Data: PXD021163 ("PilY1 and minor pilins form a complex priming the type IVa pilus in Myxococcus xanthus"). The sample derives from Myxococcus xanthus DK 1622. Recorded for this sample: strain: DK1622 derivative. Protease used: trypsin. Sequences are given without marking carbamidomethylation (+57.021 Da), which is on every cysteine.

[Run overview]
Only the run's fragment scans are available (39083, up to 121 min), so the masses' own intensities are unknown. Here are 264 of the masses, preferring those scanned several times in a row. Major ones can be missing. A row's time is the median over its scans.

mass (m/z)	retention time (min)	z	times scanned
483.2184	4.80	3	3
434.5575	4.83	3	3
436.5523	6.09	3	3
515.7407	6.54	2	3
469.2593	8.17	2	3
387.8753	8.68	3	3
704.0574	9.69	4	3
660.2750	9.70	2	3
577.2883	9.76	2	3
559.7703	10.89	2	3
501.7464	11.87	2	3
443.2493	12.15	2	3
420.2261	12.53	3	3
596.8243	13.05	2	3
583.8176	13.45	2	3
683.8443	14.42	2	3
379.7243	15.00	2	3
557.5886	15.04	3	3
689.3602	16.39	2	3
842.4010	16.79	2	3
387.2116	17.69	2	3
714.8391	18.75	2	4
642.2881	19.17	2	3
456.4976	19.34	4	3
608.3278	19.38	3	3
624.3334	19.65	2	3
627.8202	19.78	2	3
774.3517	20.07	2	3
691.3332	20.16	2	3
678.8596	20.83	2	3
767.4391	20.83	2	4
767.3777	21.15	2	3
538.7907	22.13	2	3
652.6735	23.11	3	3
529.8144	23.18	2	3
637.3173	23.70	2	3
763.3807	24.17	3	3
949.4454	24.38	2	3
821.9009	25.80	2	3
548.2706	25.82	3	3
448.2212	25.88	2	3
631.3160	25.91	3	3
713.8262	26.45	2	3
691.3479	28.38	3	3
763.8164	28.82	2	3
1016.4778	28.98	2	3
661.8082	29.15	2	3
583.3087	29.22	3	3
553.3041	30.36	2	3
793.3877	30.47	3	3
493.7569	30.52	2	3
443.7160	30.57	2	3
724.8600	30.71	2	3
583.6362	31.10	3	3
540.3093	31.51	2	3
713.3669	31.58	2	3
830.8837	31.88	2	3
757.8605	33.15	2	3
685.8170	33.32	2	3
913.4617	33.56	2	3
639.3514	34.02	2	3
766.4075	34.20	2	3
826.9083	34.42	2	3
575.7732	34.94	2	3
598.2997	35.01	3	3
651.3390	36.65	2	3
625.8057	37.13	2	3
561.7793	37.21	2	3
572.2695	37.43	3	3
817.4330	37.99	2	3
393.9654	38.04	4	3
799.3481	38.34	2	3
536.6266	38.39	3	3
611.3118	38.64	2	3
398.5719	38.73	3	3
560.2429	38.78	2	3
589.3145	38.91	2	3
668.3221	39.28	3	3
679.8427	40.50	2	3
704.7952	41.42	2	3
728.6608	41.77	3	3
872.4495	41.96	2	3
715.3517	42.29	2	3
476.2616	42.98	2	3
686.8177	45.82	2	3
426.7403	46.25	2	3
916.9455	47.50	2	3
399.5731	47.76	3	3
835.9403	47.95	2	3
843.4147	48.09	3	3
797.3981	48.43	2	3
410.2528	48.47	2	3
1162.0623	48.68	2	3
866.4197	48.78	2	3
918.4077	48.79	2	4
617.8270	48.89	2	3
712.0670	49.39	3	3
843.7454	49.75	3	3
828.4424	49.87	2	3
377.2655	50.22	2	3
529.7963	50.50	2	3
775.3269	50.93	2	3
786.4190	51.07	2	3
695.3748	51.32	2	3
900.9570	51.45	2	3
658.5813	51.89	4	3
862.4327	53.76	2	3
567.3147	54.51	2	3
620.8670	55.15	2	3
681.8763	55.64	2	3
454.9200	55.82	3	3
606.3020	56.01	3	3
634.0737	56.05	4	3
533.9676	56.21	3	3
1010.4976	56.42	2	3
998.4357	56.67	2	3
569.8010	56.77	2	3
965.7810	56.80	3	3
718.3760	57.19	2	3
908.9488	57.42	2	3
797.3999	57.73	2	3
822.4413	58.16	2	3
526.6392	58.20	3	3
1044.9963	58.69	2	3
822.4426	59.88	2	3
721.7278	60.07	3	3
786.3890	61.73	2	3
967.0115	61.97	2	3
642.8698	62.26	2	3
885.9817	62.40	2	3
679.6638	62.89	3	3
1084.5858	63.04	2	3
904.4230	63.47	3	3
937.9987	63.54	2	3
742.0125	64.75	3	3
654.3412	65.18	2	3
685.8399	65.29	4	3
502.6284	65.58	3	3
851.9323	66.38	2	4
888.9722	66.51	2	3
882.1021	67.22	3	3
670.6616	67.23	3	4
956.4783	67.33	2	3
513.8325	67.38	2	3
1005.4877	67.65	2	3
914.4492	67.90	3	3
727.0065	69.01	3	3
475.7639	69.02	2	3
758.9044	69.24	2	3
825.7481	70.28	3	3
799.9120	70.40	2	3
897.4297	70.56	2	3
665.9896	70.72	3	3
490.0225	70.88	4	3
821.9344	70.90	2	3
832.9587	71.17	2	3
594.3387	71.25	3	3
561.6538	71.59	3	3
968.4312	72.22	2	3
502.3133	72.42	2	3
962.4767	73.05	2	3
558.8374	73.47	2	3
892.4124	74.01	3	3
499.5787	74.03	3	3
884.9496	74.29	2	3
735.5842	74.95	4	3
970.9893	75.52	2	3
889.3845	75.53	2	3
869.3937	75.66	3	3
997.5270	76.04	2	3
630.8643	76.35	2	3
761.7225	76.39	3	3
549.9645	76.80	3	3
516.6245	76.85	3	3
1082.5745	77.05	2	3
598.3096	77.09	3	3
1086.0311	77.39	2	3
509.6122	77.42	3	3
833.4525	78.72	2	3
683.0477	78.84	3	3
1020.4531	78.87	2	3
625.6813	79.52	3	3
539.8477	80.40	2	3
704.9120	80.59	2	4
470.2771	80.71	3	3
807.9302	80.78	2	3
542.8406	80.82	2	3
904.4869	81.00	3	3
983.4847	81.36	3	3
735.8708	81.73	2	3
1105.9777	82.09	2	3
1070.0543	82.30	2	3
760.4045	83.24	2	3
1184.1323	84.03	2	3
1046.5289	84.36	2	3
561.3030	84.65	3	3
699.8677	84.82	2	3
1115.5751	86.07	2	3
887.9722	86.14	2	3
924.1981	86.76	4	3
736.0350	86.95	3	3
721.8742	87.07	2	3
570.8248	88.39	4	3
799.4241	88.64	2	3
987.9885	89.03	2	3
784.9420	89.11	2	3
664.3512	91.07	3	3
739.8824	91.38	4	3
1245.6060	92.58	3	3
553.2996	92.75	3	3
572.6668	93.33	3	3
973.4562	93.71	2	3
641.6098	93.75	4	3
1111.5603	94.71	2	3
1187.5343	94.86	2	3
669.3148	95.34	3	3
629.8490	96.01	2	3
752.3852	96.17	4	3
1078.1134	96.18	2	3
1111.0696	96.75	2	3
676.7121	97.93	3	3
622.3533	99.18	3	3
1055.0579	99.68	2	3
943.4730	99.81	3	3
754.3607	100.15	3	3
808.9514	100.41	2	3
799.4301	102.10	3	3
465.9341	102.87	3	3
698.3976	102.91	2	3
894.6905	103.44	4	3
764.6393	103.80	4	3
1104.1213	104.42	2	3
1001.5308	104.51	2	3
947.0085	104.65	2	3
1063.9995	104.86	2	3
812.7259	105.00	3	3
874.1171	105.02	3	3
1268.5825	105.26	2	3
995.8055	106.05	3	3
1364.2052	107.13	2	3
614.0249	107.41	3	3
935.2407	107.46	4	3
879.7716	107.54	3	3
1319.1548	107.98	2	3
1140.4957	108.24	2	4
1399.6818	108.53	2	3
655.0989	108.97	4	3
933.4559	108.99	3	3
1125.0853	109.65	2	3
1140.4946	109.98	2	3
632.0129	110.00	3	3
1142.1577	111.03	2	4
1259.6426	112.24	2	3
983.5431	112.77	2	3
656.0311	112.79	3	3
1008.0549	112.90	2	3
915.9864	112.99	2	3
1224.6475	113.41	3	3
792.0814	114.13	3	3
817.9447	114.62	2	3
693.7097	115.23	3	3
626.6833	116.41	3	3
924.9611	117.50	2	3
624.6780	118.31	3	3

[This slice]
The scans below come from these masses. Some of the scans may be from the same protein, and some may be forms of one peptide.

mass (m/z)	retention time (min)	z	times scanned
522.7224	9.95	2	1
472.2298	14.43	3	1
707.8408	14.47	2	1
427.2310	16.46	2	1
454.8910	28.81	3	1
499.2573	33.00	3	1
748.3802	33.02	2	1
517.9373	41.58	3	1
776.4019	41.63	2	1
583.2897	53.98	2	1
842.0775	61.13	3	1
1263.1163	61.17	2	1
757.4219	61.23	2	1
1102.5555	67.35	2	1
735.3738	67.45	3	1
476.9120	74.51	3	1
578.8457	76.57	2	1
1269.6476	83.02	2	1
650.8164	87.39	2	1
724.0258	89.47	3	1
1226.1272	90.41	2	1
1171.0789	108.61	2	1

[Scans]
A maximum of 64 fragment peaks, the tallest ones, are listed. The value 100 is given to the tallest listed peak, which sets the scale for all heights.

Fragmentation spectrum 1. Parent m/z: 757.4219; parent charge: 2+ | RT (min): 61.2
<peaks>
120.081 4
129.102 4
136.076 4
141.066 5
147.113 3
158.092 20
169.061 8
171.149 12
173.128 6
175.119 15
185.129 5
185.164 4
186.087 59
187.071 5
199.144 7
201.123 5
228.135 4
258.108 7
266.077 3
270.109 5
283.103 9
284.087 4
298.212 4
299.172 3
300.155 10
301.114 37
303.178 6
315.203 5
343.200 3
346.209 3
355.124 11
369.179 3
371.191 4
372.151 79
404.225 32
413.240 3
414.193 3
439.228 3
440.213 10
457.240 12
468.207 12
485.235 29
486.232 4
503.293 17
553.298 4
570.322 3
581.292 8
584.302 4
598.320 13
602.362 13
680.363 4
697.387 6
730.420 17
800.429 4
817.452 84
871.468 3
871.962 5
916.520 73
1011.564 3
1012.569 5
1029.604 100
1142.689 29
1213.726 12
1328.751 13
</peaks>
Assigned peaks: 175.119 [y_1] | 303.178 [y_2] | 404.225 [y_3] | 503.293 [y_4] | 602.362 [y_5] | 730.420 [y_6] | 817.452 [y_7] | 916.520 [y_8] | 1029.604 [y_9] | 1142.689 [y_10] | 1213.726 [y_11] | 1328.751 [y_12] | 186.087 [b_2] | 301.114 [b_3] | 372.151 [b_4] | 485.235 [b_5] | 598.320 [b_6] | 697.387 [b_7] | 800.429 [y_7-NH3] | 1012.569 [y_9-NH3] | 169.061 [b_2-NH3] | 283.103 [b_3-H2O] | 284.087 [b_3-NH3] | 355.124 [b_4-NH3] | 468.207 [b_5-NH3] | 581.292 [b_6-NH3] | 680.363 [b_7-NH3] | 158.092 [a_2] | 457.240 [a_5] | 570.322 [a_6] | 171.149 [int(VV-CO)] | 173.128 [int(VT-CO)] | 185.129 [int(AI)] | 187.071 [int(AD)] | 199.144 [int(VV)] | 201.123 [int(VT)] | 228.135 [int(QV)] | 258.108 [int(ADA)] | 298.212 [int(AIL)] | 300.155 [int(DAI)] | 371.191 [int(ADAI)] | 413.240 [int(DAIL)]
Peptide: NADAILVSQVVTQR
ID confidence: high
Protein: D-lysine 5,6-aminomutase, beta subunit (kamE, Q1D464)

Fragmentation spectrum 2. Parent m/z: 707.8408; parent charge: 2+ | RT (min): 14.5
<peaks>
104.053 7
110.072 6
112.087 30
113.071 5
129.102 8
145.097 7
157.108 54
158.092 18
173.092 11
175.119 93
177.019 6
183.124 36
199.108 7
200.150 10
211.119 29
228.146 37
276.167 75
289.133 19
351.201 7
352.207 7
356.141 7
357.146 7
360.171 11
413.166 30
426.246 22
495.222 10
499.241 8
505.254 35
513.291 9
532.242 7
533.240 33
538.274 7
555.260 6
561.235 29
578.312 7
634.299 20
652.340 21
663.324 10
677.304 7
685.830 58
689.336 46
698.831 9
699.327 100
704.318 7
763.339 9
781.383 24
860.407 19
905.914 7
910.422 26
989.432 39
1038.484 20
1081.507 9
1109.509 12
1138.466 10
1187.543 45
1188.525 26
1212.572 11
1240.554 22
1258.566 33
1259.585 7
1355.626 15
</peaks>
Assigned peaks: 175.119 [y_1] | 505.254 [y_4] | 634.299 [y_5] | 763.339 [y_6] | 989.432 [y_8] | 495.222 [y_8^2+] | 1187.543 [y_10] | 1258.566 [y_11] | 228.146 [b_2] | 426.246 [b_4] | 652.340 [b_6] | 781.383 [b_7] | 910.422 [b_8] | 1038.484 [b_9] | 1109.509 [b_10] | 555.260 [b_10^2+] | 1240.554 [b_11] | 157.108 [y_1-H2O] | 158.092 [y_1-NH3] | 289.133 [y_2-NH3] | 360.171 [y_3-NH3] | 211.119 [b_2-NH3] | 200.150 [a_2] | 1212.572 [a_11] | 698.831 [prec-H2O^2+] | 699.327 [prec-NH3^2+] | 199.108 [int(PT)] | 104.053 [imm(M)] | 112.087 [imm(R-NH3)]
Peptide: RAPTPEEEQAMR
ID confidence: high
Protein: Bifunctional purine biosynthesis protein PurH (purH, Q1D898)

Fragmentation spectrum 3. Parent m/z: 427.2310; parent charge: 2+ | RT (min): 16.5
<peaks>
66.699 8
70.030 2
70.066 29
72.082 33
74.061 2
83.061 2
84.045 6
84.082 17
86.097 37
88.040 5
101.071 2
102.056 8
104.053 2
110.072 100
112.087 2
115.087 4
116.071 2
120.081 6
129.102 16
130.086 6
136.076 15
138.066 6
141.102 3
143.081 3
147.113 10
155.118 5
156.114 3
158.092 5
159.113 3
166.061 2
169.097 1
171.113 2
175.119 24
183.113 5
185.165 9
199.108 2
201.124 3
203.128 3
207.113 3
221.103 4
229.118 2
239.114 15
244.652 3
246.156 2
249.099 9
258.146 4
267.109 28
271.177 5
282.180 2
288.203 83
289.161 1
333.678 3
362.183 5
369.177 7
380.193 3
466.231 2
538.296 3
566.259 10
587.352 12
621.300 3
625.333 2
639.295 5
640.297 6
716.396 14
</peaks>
Assigned peaks: 175.119 [y_1] | 288.203 [y_2] | 587.352 [y_5] | 716.396 [y_6] | 267.109 [b_2] | 380.193 [b_3] | 566.259 [b_5] | 158.092 [y_1-NH3] | 271.177 [y_2-NH3] | 249.099 [b_2-H2O] | 362.183 [b_3-H2O] | 239.114 [a_2] | 201.124 [int(DI-CO)] | 229.118 [int(DI)] | 84.045 [imm(E-H2O)] | 86.097 [imm(L/I)] | 88.040 [imm(D)] | 102.056 [imm(E)] | 110.072 [imm(H)] | 112.087 [imm(R-NH3)]
Peptide: HELADIR
ID confidence: high
Protein: TPR domain protein (MXAN_1144, Q1DD69)

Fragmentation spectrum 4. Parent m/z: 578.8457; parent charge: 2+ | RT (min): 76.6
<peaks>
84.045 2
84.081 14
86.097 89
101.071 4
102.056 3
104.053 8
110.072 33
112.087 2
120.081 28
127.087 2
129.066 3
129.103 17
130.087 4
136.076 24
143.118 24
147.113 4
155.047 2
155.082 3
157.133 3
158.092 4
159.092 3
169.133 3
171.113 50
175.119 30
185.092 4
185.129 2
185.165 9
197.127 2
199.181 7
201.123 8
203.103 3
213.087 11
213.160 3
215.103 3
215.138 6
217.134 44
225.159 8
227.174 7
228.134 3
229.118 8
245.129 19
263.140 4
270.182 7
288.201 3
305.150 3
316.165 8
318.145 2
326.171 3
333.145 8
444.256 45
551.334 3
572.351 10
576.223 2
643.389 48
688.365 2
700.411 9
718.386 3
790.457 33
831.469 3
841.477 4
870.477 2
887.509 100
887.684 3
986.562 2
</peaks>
Assigned peaks: 175.119 [y_1] | 572.351 [y_5] | 643.389 [y_6] | 790.457 [y_7] | 887.509 [y_8] | 444.256 [y_8^2+] | 171.113 [b_2] | 270.182 [b_3] | 158.092 [y_1-NH3] | 870.477 [y_8-NH3] | 143.118 [a_2] | 169.133 [int(VP-CO)] | 185.165 [int(LV-CO)] | 197.127 [int(VP)] | 213.160 [int(LV)] | 217.134 [int(PF-CO)] | 245.129 [int(PF)] | 316.165 [int(PFA)] | 84.045 [imm(Q-NH3)] | 86.097 [imm(L/I)] | 101.071 [imm(Q)] | 112.087 [imm(R-NH3)] | 120.081 [imm(F)]
Peptide: GLVPFAQGLVR
ID confidence: high
Protein: Bifunctional purine biosynthesis protein PurH (purH, Q1D898)

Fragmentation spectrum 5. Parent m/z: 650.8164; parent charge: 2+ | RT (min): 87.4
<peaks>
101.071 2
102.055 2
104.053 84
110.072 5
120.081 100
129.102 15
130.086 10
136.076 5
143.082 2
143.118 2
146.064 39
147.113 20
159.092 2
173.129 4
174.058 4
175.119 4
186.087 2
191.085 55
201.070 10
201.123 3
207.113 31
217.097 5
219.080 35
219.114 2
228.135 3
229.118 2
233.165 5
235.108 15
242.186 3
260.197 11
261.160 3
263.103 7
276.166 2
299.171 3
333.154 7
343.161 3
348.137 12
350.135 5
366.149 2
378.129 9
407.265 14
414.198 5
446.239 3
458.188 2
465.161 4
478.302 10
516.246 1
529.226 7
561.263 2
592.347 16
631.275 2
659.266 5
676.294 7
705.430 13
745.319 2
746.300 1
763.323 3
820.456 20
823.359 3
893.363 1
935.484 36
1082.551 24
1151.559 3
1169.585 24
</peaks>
Assigned peaks: 147.113 [y_1] | 260.197 [y_2] | 407.265 [y_3] | 478.302 [y_4] | 592.347 [y_5] | 705.430 [y_6] | 820.456 [y_7] | 935.484 [y_8] | 1082.551 [y_9] | 1169.585 [y_10] | 219.080 [b_2] | 366.149 [b_3] | 129.102 [y_1-H2O] | 130.086 [y_1-NH3] | 242.186 [y_2-H2O] | 201.070 [b_2-H2O] | 348.137 [b_3-H2O] | 191.085 [a_2] | 186.087 [int(NA)] | 201.123 [int(DL-CO)] | 207.113 [int(SF-CO)] | 217.097 [int(SF-H2O)] | 219.114 [int(AF)] | 228.135 [int(LN)] | 229.118 [int(DL)] | 233.165 [int(FI-CO)] | 235.108 [int(SF)] | 261.160 [int(FI)] | 263.103 [int(FD)] | 299.171 [int(LNA)] | 333.154 [int(NAF)] | 343.161 [int(DLN)] | 350.135 [int(SFD)] | 378.129 [int(FDD)] | 414.198 [int(DLNA)] | 446.239 [int(LNAF)] | 458.188 [int(DDLN)] | 465.161 [int(SFDD)] | 104.053 [imm(M)] | 120.081 [imm(F)]
Peptide: MSFDDLNAFIK
ID confidence: high
Protein: D-lysine 5,6-aminomutase, beta subunit (kamE, Q1D464)

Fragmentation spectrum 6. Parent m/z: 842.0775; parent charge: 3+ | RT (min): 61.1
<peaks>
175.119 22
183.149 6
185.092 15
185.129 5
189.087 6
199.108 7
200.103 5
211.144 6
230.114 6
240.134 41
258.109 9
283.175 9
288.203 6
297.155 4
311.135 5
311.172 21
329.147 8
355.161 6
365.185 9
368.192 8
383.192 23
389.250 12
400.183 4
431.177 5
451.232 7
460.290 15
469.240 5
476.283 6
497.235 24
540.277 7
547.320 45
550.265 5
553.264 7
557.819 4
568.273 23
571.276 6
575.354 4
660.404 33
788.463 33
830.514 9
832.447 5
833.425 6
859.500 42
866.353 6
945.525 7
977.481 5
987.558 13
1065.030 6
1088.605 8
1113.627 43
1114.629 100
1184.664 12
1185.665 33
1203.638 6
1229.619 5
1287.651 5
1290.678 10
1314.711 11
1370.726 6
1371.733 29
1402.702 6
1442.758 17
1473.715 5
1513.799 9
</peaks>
Assigned peaks: 175.119 [y_1] | 288.203 [y_2] | 389.250 [y_3] | 460.290 [y_4] | 547.320 [y_5] | 660.404 [y_6] | 788.463 [y_7] | 859.500 [y_8] | 987.558 [y_9] | 1088.605 [y_10] | 1203.638 [y_11] | 1290.678 [y_12] | 977.481 [y_19^2+] | 189.087 [b_2] | 571.276 [b_6] | 355.161 [b_4-H2O] | 553.264 [b_6-H2O] | 383.192 [int(TPSP)]
Peptide: STPSPTPSSSTGFSDTQAQLSATLR
ID confidence: high
Protein: Exopolysaccharide synthesis protein ExoD (exoD, Q1CW58)

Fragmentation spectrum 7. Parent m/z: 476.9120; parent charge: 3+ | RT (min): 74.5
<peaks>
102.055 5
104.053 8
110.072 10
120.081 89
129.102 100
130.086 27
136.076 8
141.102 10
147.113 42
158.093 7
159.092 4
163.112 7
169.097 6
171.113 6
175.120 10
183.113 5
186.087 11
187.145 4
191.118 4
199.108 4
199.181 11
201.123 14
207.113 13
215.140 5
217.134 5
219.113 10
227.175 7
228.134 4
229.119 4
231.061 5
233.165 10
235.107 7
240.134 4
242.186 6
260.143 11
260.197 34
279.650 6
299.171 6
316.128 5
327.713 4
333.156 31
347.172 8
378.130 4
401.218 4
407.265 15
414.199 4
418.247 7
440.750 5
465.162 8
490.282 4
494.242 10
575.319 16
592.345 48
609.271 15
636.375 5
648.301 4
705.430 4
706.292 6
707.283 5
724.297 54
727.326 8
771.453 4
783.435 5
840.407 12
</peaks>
Relative to scan 5, this peptide measures about 128.10 Da heavier. Recurring here: that scan's y_1, y_2, y_3, y_5 and y_6. Shifted by that mass: that scan's b_2 to 347.172 (b_3 here), b_3 to 494.242 (b_4 here).
Assigned peaks: 147.113 [y_1] | 260.197 [y_2] | 407.265 [y_3] | 592.345 [y_5] | 705.430 [y_6] | 260.143 [b_2] | 347.172 [b_3] | 494.242 [b_4] | 609.271 [b_5] | 724.297 [b_6] | 129.102 [y_1-H2O] | 130.086 [y_1-NH3] | 242.186 [y_2-H2O] | 575.319 [y_5-NH3] | 706.292 [b_6-H2O] | 158.093 [int(NA-CO)] | 186.087 [int(NA)] | 191.118 [int(AF-CO)] | 201.123 [int(DL-CO)] | 207.113 [int(SF-CO)] | 219.113 [int(AF)] | 228.134 [int(LN)] | 229.119 [int(DL)] | 231.061 [int(DD)] | 235.107 [int(SF)] | 299.171 [int(LNA)] | 333.156 [int(NAF)] | 378.130 [int(FDD)] | 414.199 [int(DLNA)] | 465.162 [int(SFDD)] | 104.053 [imm(M)] | 120.081 [imm(F)]
Peptide: KMSFDDLNAFIK
ID confidence: high
Protein: D-lysine 5,6-aminomutase, beta subunit (kamE, Q1D464)

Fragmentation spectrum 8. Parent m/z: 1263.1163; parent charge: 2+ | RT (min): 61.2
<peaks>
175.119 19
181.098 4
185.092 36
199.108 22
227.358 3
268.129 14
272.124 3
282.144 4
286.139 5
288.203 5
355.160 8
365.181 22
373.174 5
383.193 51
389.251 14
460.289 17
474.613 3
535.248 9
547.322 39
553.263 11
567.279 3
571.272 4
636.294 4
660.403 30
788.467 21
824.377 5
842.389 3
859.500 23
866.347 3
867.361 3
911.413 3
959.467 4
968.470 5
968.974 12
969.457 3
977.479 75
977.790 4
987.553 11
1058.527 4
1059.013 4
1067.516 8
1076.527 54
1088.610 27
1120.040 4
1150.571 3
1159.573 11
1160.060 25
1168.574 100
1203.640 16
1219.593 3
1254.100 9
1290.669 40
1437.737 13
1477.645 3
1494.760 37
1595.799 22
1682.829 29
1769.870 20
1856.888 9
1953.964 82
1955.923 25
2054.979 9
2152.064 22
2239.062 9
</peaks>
Assigned peaks: 175.119 [y_1] | 288.203 [y_2] | 389.251 [y_3] | 460.289 [y_4] | 547.322 [y_5] | 660.403 [y_6] | 788.467 [y_7] | 859.500 [y_8] | 987.553 [y_9] | 1088.610 [y_10] | 1203.640 [y_11] | 1290.669 [y_12] | 1437.737 [y_13] | 1494.760 [y_14] | 1595.799 [y_15] | 1682.829 [y_16] | 1769.870 [y_17] | 1856.888 [y_18] | 1953.964 [y_19] | 977.479 [y_19^2+] | 2054.979 [y_20] | 2152.064 [y_21] | 1076.527 [y_21^2+] | 2239.062 [y_22] | 1120.040 [y_22^2+] | 1168.574 [y_23^2+] | 286.139 [b_3] | 373.174 [b_4] | 571.272 [b_6] | 842.389 [b_9] | 968.470 [y_19-H2O^2+] | 968.974 [y_19-NH3^2+] | 1067.516 [y_21-H2O^2+] | 1159.573 [y_23-H2O^2+] | 1160.060 [y_23-NH3^2+] | 268.129 [b_3-H2O] | 355.160 [b_4-H2O] | 553.263 [b_6-H2O] | 824.377 [b_9-H2O] | 911.413 [b_10-H2O] | 1254.100 [prec-NH3^2+] | 181.098 [int(TP-H2O)] | 185.092 [int(PS)] | 199.108 [int(TP)] | 272.124 [int(PSS)] | 282.144 [int(PSP)] | 383.193 [int(TPSP)] | 567.279 [int(PSPTPS)]
Peptide: STPSPTPSSSTGFSDTQAQLSATLR at M+1
ID confidence: high
Protein: Exopolysaccharide synthesis protein ExoD (exoD, Q1CW58)

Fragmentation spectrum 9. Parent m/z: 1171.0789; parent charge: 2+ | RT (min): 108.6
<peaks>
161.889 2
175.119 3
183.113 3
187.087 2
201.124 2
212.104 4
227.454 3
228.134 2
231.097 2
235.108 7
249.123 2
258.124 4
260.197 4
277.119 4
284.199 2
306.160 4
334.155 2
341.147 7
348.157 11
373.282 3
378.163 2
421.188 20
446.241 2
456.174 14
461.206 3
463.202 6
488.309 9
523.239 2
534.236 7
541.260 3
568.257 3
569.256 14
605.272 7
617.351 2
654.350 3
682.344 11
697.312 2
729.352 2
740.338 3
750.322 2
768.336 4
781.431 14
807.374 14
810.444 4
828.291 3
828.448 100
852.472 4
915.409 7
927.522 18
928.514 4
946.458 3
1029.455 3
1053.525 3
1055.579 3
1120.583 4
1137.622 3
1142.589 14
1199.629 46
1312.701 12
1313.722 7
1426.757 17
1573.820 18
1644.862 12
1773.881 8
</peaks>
Assigned peaks: 260.197 [y_2] | 373.282 [y_3] | 488.309 [y_4] | 617.351 [y_5] | 828.448 [y_7] | 927.522 [y_8] | 1055.579 [y_9] | 1199.629 [y_11] | 1312.701 [y_12] | 1426.757 [y_13] | 1573.820 [y_14] | 1644.862 [y_15] | 235.108 [b_2] | 421.188 [b_3] | 568.257 [b_4] | 768.336 [b_6] | 915.409 [b_7] | 1029.455 [b_8] | 810.444 [y_7-H2O] | 750.322 [b_6-H2O] | 740.338 [a_6] | 212.104 [int(PN)] | 228.134 [int(NL)] | 249.123 [int(FE-CO)] | 258.124 [int(AW)] | 277.119 [int(FE)] | 306.160 [int(WF-CO)] | 334.155 [int(WF)] | 341.147 [int(PNE)] | 348.157 [int(FEA)] | 446.241 [int(AFNL)] | 456.174 [int(PNED)] | 463.202 [int(WFE)] | 534.236 [int(AWFE)] | 569.256 [int(PNEDL)] | 682.344 [int(PNEDLI)]
Peptide: YAWFEAFNLGSQVPNEDLIK
ID confidence: high
Protein: D-lysine 5,6-aminomutase, beta subunit (kamE, Q1D464)

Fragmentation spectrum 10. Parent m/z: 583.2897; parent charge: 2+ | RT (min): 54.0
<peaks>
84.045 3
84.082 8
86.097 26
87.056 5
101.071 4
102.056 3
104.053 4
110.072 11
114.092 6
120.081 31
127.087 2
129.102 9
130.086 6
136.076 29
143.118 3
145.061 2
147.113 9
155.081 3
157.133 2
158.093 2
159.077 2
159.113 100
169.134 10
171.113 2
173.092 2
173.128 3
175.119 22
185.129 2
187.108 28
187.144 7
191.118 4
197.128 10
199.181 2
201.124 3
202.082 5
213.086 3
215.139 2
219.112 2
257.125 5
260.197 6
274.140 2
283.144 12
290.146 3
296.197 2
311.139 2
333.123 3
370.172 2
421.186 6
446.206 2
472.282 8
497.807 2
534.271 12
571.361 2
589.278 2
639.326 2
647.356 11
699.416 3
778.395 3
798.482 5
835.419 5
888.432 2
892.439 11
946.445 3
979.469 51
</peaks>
Assigned peaks: 175.119 [y_1] | 290.146 [y_2] | 421.186 [y_3] | 534.271 [y_4] | 647.356 [y_5] | 778.395 [y_6] | 835.419 [y_7] | 892.439 [y_8] | 979.469 [y_9] | 187.108 [b_2] | 274.140 [b_3] | 158.093 [y_1-NH3] | 370.172 [b_5-H2O] | 159.113 [a_2] | 145.061 [int(SG)] | 202.082 [int(SGG)] | 333.123 [int(SGGM)] | 86.097 [imm(L/I)] | 104.053 [imm(M)]
Peptide: SVSGGMLLMDR
ID confidence: high
Protein: Bifunctional purine biosynthesis protein PurH (purH, Q1D898)

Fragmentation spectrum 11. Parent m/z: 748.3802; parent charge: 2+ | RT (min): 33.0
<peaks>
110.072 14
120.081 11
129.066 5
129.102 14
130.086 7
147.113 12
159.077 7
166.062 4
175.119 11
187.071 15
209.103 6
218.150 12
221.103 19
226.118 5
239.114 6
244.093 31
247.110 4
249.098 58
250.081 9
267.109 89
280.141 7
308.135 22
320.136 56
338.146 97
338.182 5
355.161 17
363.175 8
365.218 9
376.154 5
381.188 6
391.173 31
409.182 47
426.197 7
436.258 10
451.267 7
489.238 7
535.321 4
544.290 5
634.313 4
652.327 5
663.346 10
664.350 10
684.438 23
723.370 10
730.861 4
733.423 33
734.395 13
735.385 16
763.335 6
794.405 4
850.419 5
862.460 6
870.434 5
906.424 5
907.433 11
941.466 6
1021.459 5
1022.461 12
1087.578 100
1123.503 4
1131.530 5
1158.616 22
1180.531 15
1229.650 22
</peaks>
Assigned peaks: 147.113 [y_1] | 218.150 [y_2] | 365.218 [y_3] | 436.258 [y_4] | 535.321 [y_5] | 733.423 [y_7] | 862.460 [y_8] | 1087.578 [y_10] | 544.290 [y_10^2+] | 1158.616 [y_11] | 1229.650 [y_12] | 267.109 [b_2] | 338.146 [b_3] | 409.182 [b_4] | 763.335 [b_7] | 1131.530 [b_11] | 129.102 [y_1-H2O] | 130.086 [y_1-NH3] | 249.098 [b_2-H2O] | 320.136 [b_3-H2O] | 391.173 [b_4-H2O] | 239.114 [a_2] | 381.188 [a_4] | 209.103 [int(HA)] | 226.118 [int(PQ)] | 280.141 [int(HAA)] | 355.161 [int(PQE)] | 426.197 [int(APQE)] | 652.327 [int(PQEPTV)] | 110.072 [imm(H)] | 120.081 [imm(F)]
Peptide: EHAAPQEPTVAFAK
ID confidence: high
Protein: Bifunctional purine biosynthesis protein PurH (purH, Q1D898)
Likely interfering peptide: DAGAGTDGDAPDLYR, 2+, precursor 747.33. Ions: 175.119 [y_1] | 187.071 [b_2] | 244.093 [b_3] | 338.182 [y_2] | 451.267 [y_3] | 663.346 [y_5] | 1021.459 [y_9]

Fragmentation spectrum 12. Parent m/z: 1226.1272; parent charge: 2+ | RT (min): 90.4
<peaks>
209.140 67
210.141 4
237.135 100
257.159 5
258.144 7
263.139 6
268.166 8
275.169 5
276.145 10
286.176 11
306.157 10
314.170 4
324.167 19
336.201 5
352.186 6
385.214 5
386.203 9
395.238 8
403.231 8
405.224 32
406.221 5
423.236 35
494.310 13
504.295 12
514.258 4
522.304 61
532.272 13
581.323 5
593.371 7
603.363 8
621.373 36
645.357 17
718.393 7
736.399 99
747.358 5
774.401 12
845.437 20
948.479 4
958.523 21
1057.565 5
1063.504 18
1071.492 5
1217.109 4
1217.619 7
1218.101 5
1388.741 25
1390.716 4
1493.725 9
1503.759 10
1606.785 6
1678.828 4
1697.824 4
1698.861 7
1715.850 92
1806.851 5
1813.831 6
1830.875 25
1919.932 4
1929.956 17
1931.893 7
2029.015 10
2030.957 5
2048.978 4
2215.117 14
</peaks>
Assigned peaks: 275.169 [y_2] | 403.231 [y_3] | 532.272 [y_4] | 645.357 [y_5] | 774.401 [y_6] | 845.437 [y_7] | 958.523 [y_8] | 1388.741 [y_12] | 1503.759 [y_13] | 1715.850 [y_15] | 1830.875 [y_16] | 1929.956 [y_17] | 2029.015 [y_18] | 2215.117 [y_20] | 237.135 [b_2] | 324.167 [b_3] | 423.236 [b_4] | 522.304 [b_5] | 621.373 [b_6] | 736.399 [b_7] | 948.479 [b_9] | 1063.504 [b_10] | 1493.725 [b_14] | 257.159 [y_2-H2O] | 258.144 [y_2-NH3] | 386.203 [y_3-NH3] | 514.258 [y_4-H2O] | 1697.824 [y_15-H2O] | 306.157 [b_3-H2O] | 405.224 [b_4-H2O] | 504.295 [b_5-H2O] | 603.363 [b_6-H2O] | 718.393 [b_7-H2O] | 209.140 [a_2] | 395.238 [a_4] | 494.310 [a_5] | 1217.109 [prec-H2O^2+] | 1217.619 [prec-NH3^2+] | 268.166 [int(PAV)] | 286.176 [int(VSV)] | 314.170 [int(VVD)]
Peptide: HVSVVVDPDDYPAVLAELEQQK
ID confidence: high
Protein: Bifunctional purine biosynthesis protein PurH (purH, Q1D898)

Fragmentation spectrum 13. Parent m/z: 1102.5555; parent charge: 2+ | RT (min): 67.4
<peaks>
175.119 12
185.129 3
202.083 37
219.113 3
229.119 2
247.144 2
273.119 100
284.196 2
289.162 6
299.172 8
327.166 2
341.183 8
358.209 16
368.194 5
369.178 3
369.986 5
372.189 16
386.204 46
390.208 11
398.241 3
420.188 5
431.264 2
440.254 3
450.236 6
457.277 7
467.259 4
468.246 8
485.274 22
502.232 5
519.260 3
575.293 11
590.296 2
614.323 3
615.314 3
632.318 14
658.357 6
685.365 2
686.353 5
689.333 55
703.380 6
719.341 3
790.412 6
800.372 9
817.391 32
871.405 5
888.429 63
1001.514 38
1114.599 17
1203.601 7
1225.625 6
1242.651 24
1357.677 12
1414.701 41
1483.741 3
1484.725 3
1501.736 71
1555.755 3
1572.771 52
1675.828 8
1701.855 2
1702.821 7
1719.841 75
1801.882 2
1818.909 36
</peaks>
Assigned peaks: 175.119 [y_1] | 289.162 [y_2] | 390.208 [y_3] | 575.293 [y_5] | 632.318 [y_6] | 689.333 [y_7] | 817.391 [y_8] | 888.429 [y_9] | 1001.514 [y_10] | 1114.599 [y_11] | 1242.651 [y_12] | 1357.677 [y_13] | 1414.701 [y_14] | 1501.736 [y_15] | 1719.841 [y_17] | 1818.909 [y_18] | 202.083 [b_2] | 273.119 [b_3] | 386.204 [b_4] | 485.274 [b_5] | 703.380 [b_7] | 790.412 [b_8] | 1203.601 [b_12] | 800.372 [y_8-NH3] | 871.405 [y_9-NH3] | 1225.625 [y_12-NH3] | 1483.741 [y_15-H2O] | 1702.821 [y_17-NH3] | 1801.882 [y_18-NH3] | 368.194 [b_4-H2O] | 369.178 [b_4-NH3] | 467.259 [b_5-H2O] | 468.246 [b_5-NH3] | 615.314 [b_6-NH3] | 685.365 [b_7-H2O] | 686.353 [b_7-NH3] | 358.209 [a_4] | 457.277 [a_5] | 185.129 [int(AI)] | 219.113 [int(FA)] | 247.144 [int(VF)] | 284.196 [int(AIV)] | 299.172 [int(NAI)] | 398.241 [int(NAIV)] | 431.264 [int(AIVF)]
Peptide: SNAIVFASGDQLLAQGGGQTNR
ID confidence: high
Protein: Bifunctional purine biosynthesis protein PurH (purH, Q1D898)

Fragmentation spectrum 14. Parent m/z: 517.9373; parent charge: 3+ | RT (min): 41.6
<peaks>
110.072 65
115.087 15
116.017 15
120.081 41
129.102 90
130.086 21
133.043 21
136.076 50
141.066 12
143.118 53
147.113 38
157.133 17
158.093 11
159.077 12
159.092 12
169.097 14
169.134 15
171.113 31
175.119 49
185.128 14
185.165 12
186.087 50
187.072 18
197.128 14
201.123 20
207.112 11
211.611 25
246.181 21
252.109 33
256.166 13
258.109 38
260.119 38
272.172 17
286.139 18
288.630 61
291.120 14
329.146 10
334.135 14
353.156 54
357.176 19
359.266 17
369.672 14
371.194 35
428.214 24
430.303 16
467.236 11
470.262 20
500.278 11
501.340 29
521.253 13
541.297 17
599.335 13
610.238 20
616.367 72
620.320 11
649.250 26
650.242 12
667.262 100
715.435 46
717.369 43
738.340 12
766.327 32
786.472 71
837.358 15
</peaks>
Assigned peaks: 147.113 [y_1] | 246.181 [y_2] | 359.266 [y_3] | 430.303 [y_4] | 501.340 [y_5] | 616.367 [y_6] | 715.435 [y_7] | 786.472 [y_8] | 252.109 [b_2] | 353.156 [b_3] | 610.238 [b_5] | 667.262 [b_6] | 334.135 [b_6^2+] | 766.327 [b_7] | 129.102 [y_1-H2O] | 130.086 [y_1-NH3] | 599.335 [y_6-NH3] | 649.250 [b_6-H2O] | 738.340 [a_7] | 143.118 [int(VA-CO)] | 157.133 [int(AL-CO)] | 159.077 [int(DA-CO)] | 171.113 [int(VA)] | 185.128 [int(AL)] | 187.072 [int(DA)] | 256.166 [int(AAL)] | 258.109 [int(DAA)] | 286.139 [int(AVD)] | 357.176 [int(AVDA)] | 371.194 [int(DAAL)] | 110.072 [imm(H)] | 133.043 [imm(C(cam))]
Peptide: HNTPCGVAVDAALVK
ID confidence: high
Protein: Bifunctional purine biosynthesis protein PurH (purH, Q1D898)

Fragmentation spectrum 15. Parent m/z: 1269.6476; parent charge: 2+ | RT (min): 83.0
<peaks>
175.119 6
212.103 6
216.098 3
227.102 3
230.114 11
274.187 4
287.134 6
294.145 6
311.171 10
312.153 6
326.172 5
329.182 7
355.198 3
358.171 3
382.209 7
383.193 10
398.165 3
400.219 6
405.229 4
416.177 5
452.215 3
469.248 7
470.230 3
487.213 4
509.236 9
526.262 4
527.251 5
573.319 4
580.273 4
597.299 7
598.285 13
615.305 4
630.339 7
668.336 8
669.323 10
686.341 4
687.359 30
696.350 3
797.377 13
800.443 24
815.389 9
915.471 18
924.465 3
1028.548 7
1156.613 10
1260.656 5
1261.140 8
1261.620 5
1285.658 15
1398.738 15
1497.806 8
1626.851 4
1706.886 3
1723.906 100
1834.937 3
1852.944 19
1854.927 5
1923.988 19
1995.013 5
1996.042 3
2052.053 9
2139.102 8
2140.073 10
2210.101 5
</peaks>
Assigned peaks: 175.119 [y_1] | 274.187 [y_2] | 405.229 [y_3] | 573.319 [y_5] | 630.339 [y_6] | 687.359 [y_7] | 800.443 [y_8] | 915.471 [y_9] | 1028.548 [y_10] | 1156.613 [y_11] | 1285.658 [y_12] | 1398.738 [y_13] | 1497.806 [y_14] | 1626.851 [y_15] | 1723.906 [y_16] | 1852.944 [y_17] | 1923.988 [y_18] | 1995.013 [y_19] | 2052.053 [y_20] | 2210.101 [y_22] | 230.114 [b_2] | 329.182 [b_3] | 400.219 [b_4] | 615.305 [b_7] | 686.341 [b_8] | 815.389 [b_9] | 1706.886 [y_16-NH3] | 212.103 [b_2-H2O] | 311.171 [b_3-H2O] | 312.153 [b_3-NH3] | 382.209 [b_4-H2O] | 383.193 [b_4-NH3] | 470.230 [b_5-NH3] | 526.262 [b_6-H2O] | 527.251 [b_6-NH3] | 597.299 [b_7-H2O] | 598.285 [b_7-NH3] | 668.336 [b_8-H2O] | 669.323 [b_8-NH3] | 797.377 [b_9-H2O] | 1261.140 [prec-NH3^2+] | 216.098 [int(ASG)] | 227.102 [int(EP)] | 287.134 [int(ASGA)] | 326.172 [int(PEV)]
Peptide: QTVASGAAEPEVIEQIDIGGPAMVR
ID confidence: high
Protein: Bifunctional purine biosynthesis protein PurH (purH, Q1D898)

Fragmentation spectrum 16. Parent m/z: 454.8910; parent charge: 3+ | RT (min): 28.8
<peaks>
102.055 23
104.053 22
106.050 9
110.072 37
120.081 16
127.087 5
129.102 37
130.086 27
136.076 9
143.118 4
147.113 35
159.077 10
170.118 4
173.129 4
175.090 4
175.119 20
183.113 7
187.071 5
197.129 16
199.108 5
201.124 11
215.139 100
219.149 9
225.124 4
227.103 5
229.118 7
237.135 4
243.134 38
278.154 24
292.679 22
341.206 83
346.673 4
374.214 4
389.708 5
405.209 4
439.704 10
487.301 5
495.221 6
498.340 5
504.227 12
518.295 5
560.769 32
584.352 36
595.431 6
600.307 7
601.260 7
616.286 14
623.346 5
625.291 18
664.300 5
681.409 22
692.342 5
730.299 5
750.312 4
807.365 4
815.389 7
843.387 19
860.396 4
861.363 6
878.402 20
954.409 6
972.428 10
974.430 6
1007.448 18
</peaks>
Assigned peaks: 147.113 [y_1] | 278.154 [y_2] | 692.342 [y_5] | 346.673 [y_5^2+] | 807.365 [y_6] | 878.402 [y_7] | 439.704 [y_7^2+] | 1007.448 [y_8] | 504.227 [y_8^2+] | 560.769 [y_9^2+] | 625.291 [y_10^2+] | 243.134 [b_2] | 129.102 [y_1-H2O] | 130.086 [y_1-NH3] | 860.396 [y_7-H2O] | 495.221 [y_8-H2O^2+] | 616.286 [y_10-H2O^2+] | 225.124 [b_2-H2O] | 405.209 [b_7-H2O^2+] | 215.139 [a_2] | 159.077 [int(AD-CO)] | 187.071 [int(AD)] | 102.055 [imm(E)] | 104.053 [imm(M)]
Peptide: LELEADREEMK
ID confidence: high
Protein: Bifunctional purine biosynthesis protein PurH (purH, Q1D898)

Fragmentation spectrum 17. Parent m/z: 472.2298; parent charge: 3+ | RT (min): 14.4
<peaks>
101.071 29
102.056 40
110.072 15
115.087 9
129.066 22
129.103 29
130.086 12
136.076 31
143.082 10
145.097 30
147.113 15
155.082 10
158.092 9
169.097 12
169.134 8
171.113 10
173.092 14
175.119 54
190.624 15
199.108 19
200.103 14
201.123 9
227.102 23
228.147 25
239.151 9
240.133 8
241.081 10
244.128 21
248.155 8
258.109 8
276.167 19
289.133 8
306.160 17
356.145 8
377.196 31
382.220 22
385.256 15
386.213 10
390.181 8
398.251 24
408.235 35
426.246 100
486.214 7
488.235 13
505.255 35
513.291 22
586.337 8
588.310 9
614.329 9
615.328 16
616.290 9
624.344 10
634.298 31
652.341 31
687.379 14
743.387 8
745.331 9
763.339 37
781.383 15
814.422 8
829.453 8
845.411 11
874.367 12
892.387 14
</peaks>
Same neutral mass as scan 2, at another charge and at about the same time. The peaks in common include that scan's b_2, b_4, b_6, b_7, y_1, y_4, y_5 and y_6.
Assigned peaks: 175.119 [y_1] | 306.160 [y_2] | 377.196 [y_3] | 505.255 [y_4] | 634.298 [y_5] | 763.339 [y_6] | 892.387 [y_7] | 228.147 [b_2] | 426.246 [b_4] | 652.341 [b_6] | 781.383 [b_7] | 158.092 [y_1-NH3] | 289.133 [y_2-NH3] | 616.290 [y_5-H2O] | 745.331 [y_6-H2O] | 874.367 [y_7-H2O] | 486.214 [y_8-H2O^2+] | 408.235 [b_4-H2O] | 398.251 [a_4] | 624.344 [a_6] | 169.097 [int(AP)] | 171.113 [int(PT-CO)] | 199.108 [int(PT)] | 200.103 [int(QA)] | 227.102 [int(PE)] | 258.109 [int(EQ)] | 356.145 [int(PEE)] | 101.071 [imm(Q)] | 102.056 [imm(E)]
Peptide: RAPTPEEEQAMR
ID confidence: high
Protein: Bifunctional purine biosynthesis protein PurH (purH, Q1D898)

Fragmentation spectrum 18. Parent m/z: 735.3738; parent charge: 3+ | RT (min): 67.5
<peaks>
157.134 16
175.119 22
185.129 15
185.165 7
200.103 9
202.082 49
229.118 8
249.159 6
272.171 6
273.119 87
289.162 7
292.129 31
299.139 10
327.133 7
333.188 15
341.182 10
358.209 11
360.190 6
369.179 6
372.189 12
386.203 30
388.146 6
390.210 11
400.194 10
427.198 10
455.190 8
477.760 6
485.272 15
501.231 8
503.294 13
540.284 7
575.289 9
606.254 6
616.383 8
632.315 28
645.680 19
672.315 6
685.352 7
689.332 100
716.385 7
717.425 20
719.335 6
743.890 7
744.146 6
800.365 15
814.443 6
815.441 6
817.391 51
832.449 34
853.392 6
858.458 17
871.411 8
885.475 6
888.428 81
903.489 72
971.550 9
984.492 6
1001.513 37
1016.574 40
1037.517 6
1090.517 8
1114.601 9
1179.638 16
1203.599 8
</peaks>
The same neutral mass as scan 13, in a different charge state and at about the same time. Recurring here: scan 13's y_3, y_5, y_6, y_7, y_8, y_9, y_10 and y_11.
Assigned peaks: 175.119 [y_1] | 289.162 [y_2] | 390.210 [y_3] | 575.289 [y_5] | 632.315 [y_6] | 689.332 [y_7] | 817.391 [y_8] | 888.428 [y_9] | 1001.513 [y_10] | 1114.601 [y_11] | 202.082 [b_2] | 273.119 [b_3] | 386.203 [b_4] | 485.272 [b_5] | 1090.517 [b_11] | 1203.599 [b_12] | 800.365 [y_8-NH3] | 400.194 [y_8-H2O^2+] | 984.492 [y_10-NH3] | 369.179 [b_4-NH3] | 358.209 [a_4] | 157.134 [int(AI-CO)] | 185.129 [int(AI)] | 200.103 [int(AQ)] | 388.146 [int(SGDQ)]
Peptide: SNAIVFASGDQLLAQGGGQTNR
ID confidence: high
Protein: Bifunctional purine biosynthesis protein PurH (purH, Q1D898)

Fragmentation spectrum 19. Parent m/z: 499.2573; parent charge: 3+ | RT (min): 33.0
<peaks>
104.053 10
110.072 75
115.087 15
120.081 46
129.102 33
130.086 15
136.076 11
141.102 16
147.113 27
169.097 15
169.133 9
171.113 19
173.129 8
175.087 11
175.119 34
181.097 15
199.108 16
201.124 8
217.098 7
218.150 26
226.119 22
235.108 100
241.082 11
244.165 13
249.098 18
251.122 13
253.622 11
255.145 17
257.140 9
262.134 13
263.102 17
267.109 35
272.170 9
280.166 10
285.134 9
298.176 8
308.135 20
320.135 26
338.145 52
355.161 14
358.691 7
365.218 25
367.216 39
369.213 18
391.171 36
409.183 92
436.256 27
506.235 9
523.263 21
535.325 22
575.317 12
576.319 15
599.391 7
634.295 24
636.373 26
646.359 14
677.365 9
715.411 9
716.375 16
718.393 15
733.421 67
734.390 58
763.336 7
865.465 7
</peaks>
Same neutral mass as scan 11, in a different charge state and at about the same time. Recurring here: that scan's b_4, b_7, y_1, y_2, y_3, y_4, y_5 and y_7.
Assigned peaks: 147.113 [y_1] | 218.150 [y_2] | 365.218 [y_3] | 436.256 [y_4] | 535.325 [y_5] | 636.373 [y_6] | 733.421 [y_7] | 367.216 [y_7^2+] | 267.109 [b_2] | 338.145 [b_3] | 409.183 [b_4] | 506.235 [b_5] | 253.622 [b_5^2+] | 634.295 [b_6] | 763.336 [b_7] | 129.102 [y_1-H2O] | 130.086 [y_1-NH3] | 201.124 [y_2-NH3] | 715.411 [y_7-H2O] | 249.098 [b_2-H2O] | 320.135 [b_3-H2O] | 391.171 [b_4-H2O] | 141.102 [int(AP-CO)] | 169.097 [int(AP)] | 171.113 [int(VA)] | 181.097 [int(PT-H2O)] | 199.108 [int(PT)] | 226.119 [int(PQ)] | 280.166 [int(PTV-H2O)] | 298.176 [int(PTV)] | 355.161 [int(PQE)] | 369.213 [int(PTVA)] | 110.072 [imm(H)] | 120.081 [imm(F)]
Peptide: EHAAPQEPTVAFAK
ID confidence: high
Protein: Bifunctional purine biosynthesis protein PurH (purH, Q1D898)

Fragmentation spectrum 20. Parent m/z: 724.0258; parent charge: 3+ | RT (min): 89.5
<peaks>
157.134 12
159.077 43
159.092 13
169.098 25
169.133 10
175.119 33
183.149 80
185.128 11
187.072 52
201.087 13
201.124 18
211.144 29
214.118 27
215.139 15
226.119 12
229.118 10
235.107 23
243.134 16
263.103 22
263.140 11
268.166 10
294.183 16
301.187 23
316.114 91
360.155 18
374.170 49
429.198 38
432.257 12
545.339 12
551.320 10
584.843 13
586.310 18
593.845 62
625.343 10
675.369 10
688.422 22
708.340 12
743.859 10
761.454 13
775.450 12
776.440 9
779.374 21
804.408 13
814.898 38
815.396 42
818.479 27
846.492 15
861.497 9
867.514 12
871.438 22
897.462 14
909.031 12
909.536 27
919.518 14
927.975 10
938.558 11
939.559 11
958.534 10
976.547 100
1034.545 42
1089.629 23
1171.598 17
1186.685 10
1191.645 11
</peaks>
Assigned peaks: 175.119 [y_1] | 432.257 [y_4] | 545.339 [y_5] | 775.450 [y_7] | 846.492 [y_8] | 1034.545 [y_10] | 1171.598 [y_11] | 586.310 [y_11^2+] | 708.340 [y_13^2+] | 743.859 [y_14^2+] | 779.374 [y_15^2+] | 814.898 [y_16^2+] | 871.438 [y_17^2+] | 927.975 [y_18^2+] | 187.072 [b_2] | 316.114 [b_3] | 429.198 [b_4] | 159.077 [a_2] | 214.118 [int(AAA)] | 815.396 [y_16^2+ 13C]
Peptide: DAELIAAADEHGMAMVLTGVR
ID confidence: high
Protein: Bifunctional purine biosynthesis protein PurH (purH, Q1D898)
Likely interfering peptide: FDPIGTGPLGTVFK, 2+, precursor 724.90. Ions: 263.103 [b_2] | 294.183 [y_2] | 360.155 [b_3] | 551.320 [y_5] | 761.454 [y_7] | 818.479 [y_8] | 976.547 [y_10] | 1089.629 [y_11] | 1186.685 [y_12]

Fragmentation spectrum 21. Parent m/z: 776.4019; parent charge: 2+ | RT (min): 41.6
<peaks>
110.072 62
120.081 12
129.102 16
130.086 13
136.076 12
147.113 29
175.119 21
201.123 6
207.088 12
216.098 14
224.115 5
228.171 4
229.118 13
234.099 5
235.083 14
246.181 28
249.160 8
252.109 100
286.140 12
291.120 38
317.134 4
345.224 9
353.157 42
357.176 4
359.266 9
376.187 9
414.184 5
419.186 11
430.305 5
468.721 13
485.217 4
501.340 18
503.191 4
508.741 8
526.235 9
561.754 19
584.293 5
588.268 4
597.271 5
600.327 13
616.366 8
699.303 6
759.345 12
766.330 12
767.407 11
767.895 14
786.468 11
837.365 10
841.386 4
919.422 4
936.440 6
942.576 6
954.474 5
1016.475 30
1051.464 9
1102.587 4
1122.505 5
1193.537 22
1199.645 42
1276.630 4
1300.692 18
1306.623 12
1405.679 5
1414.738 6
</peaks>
Same neutral mass as scan 14, at another charge and at about the same time. The peaks in common include scan 14's b_7, y_1, y_2, y_3, y_4, y_5, y_6 and y_8.
Assigned peaks: 147.113 [y_1] | 246.181 [y_2] | 359.266 [y_3] | 430.305 [y_4] | 501.340 [y_5] | 616.366 [y_6] | 786.468 [y_8] | 1102.587 [y_11] | 1199.645 [y_12] | 600.327 [y_12^2+] | 1300.692 [y_13] | 1414.738 [y_14] | 252.109 [b_2] | 353.157 [b_3] | 766.330 [b_7] | 837.365 [b_8] | 419.186 [b_8^2+] | 936.440 [b_9] | 468.721 [b_9^2+] | 1051.464 [b_10] | 526.235 [b_10^2+] | 1122.505 [b_11] | 561.754 [b_11^2+] | 1193.537 [b_12] | 597.271 [b_12^2+] | 1306.623 [b_13] | 1405.679 [b_14] | 129.102 [y_1-H2O] | 130.086 [y_1-NH3] | 228.171 [y_2-H2O] | 234.099 [b_2-H2O] | 235.083 [b_2-NH3] | 588.268 [b_12-H2O^2+] | 224.115 [a_2] | 767.895 [prec-NH3^2+] | 216.098 [int(NT)] | 286.140 [int(AVD)] | 357.176 [int(AVDA)] | 414.184 [int(PCGV)] | 485.217 [int(PCGVA)] | 110.072 [imm(H)]
Peptide: HNTPCGVAVDAALVK
ID confidence: high
Protein: Bifunctional purine biosynthesis protein PurH (purH, Q1D898)

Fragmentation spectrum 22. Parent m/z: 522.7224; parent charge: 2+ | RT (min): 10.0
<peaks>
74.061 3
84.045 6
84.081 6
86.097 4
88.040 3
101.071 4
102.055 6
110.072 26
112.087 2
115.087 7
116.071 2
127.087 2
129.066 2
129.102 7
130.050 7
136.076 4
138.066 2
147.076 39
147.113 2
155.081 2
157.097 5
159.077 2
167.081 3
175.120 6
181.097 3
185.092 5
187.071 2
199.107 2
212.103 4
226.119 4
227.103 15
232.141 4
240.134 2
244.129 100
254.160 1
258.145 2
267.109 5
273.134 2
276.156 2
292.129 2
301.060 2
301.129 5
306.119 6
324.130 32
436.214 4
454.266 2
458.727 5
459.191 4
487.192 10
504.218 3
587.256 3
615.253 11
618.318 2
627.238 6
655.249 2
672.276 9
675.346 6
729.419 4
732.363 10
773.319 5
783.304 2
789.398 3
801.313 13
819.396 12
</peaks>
Assigned peaks: 147.076 [y_1] | 244.129 [y_2] | 187.071 [b_2] | 324.130 [b_3] | 487.192 [b_4] | 615.253 [b_5] | 672.276 [b_6] | 801.313 [b_7] | 129.066 [y_1-H2O] | 130.050 [y_1-NH3] | 226.119 [y_2-H2O] | 227.103 [y_2-NH3] | 306.119 [b_3-H2O] | 655.249 [b_6-NH3] | 783.304 [b_7-H2O] | 88.040 [a_1] | 159.077 [a_2] | 587.256 [a_5] | 773.319 [a_7] | 273.134 [int(HY-CO)] | 292.129 [int(YQ)] | 301.129 [int(HY)] | 84.045 [imm(E-H2O)] | 101.071 [imm(Q)] | 102.055 [imm(E)] | 110.072 [imm(H)] | 136.076 [imm(Y)]
Peptide: DAHYQGEPQ
ID confidence: high
Protein: D-lysine 5,6-aminomutase, beta subunit (kamE, Q1D464)

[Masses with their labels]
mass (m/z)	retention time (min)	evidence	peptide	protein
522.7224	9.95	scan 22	DAHYQGEPQ	kamE
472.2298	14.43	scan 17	RAPTPEEEQAMR	purH
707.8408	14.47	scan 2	RAPTPEEEQAMR	purH
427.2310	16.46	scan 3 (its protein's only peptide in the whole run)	HELADIR	TPR domain protein (Q1DD69) (rests on one peptide)
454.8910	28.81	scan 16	LELEADREEMK	purH
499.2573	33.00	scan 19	EHAAPQEPTVAFAK	purH
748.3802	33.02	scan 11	EHAAPQEPTVAFAK	purH
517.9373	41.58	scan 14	HNTPCGVAVDAALVK	purH
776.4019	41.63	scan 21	HNTPCGVAVDAALVK	purH
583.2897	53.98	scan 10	SVSGGMLLMDR	purH
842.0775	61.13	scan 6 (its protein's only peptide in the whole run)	STPSPTPSSSTGFSDTQAQLSATLR	exoD (rests on one peptide)
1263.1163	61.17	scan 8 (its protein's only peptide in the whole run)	STPSPTPSSSTGFSDTQAQLSATLR at M+1	exoD (rests on one peptide)
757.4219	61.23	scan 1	NADAILVSQVVTQR	kamE
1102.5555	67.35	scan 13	SNAIVFASGDQLLAQGGGQTNR	purH
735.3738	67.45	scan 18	SNAIVFASGDQLLAQGGGQTNR	purH
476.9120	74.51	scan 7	KMSFDDLNAFIK	kamE
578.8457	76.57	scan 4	GLVPFAQGLVR	purH
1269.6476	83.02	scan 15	QTVASGAAEPEVIEQIDIGGPAMVR	purH
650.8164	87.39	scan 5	MSFDDLNAFIK	kamE
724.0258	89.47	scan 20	DAELIAAADEHGMAMVLTGVR	purH
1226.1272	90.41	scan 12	HVSVVVDPDDYPAVLAELEQQK	purH
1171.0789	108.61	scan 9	YAWFEAFNLGSQVPNEDLIK	kamE

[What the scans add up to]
- Scans 1, 5, 7, 9 and 22: 5 peptides of D-lysine 5,6-aminomutase, beta subunit (kamE, Q1D464). These scans cover residues 90-101, 142-161, 167-180 and 253-261 of its 261 residues.
- Scans 2, 4, 10, 11, 12, 13, 14, 15, 16, 17, 18, 19, 20 and 21: 10 peptides of Bifunctional purine biosynthesis protein PurH (purH, Q1D898). These scans cover residues 12-22, 76-86, 105-129, 137-158, 224-237, 273-287, 370-380, 395-406, 417-438 and 490-510 of its 514 residues.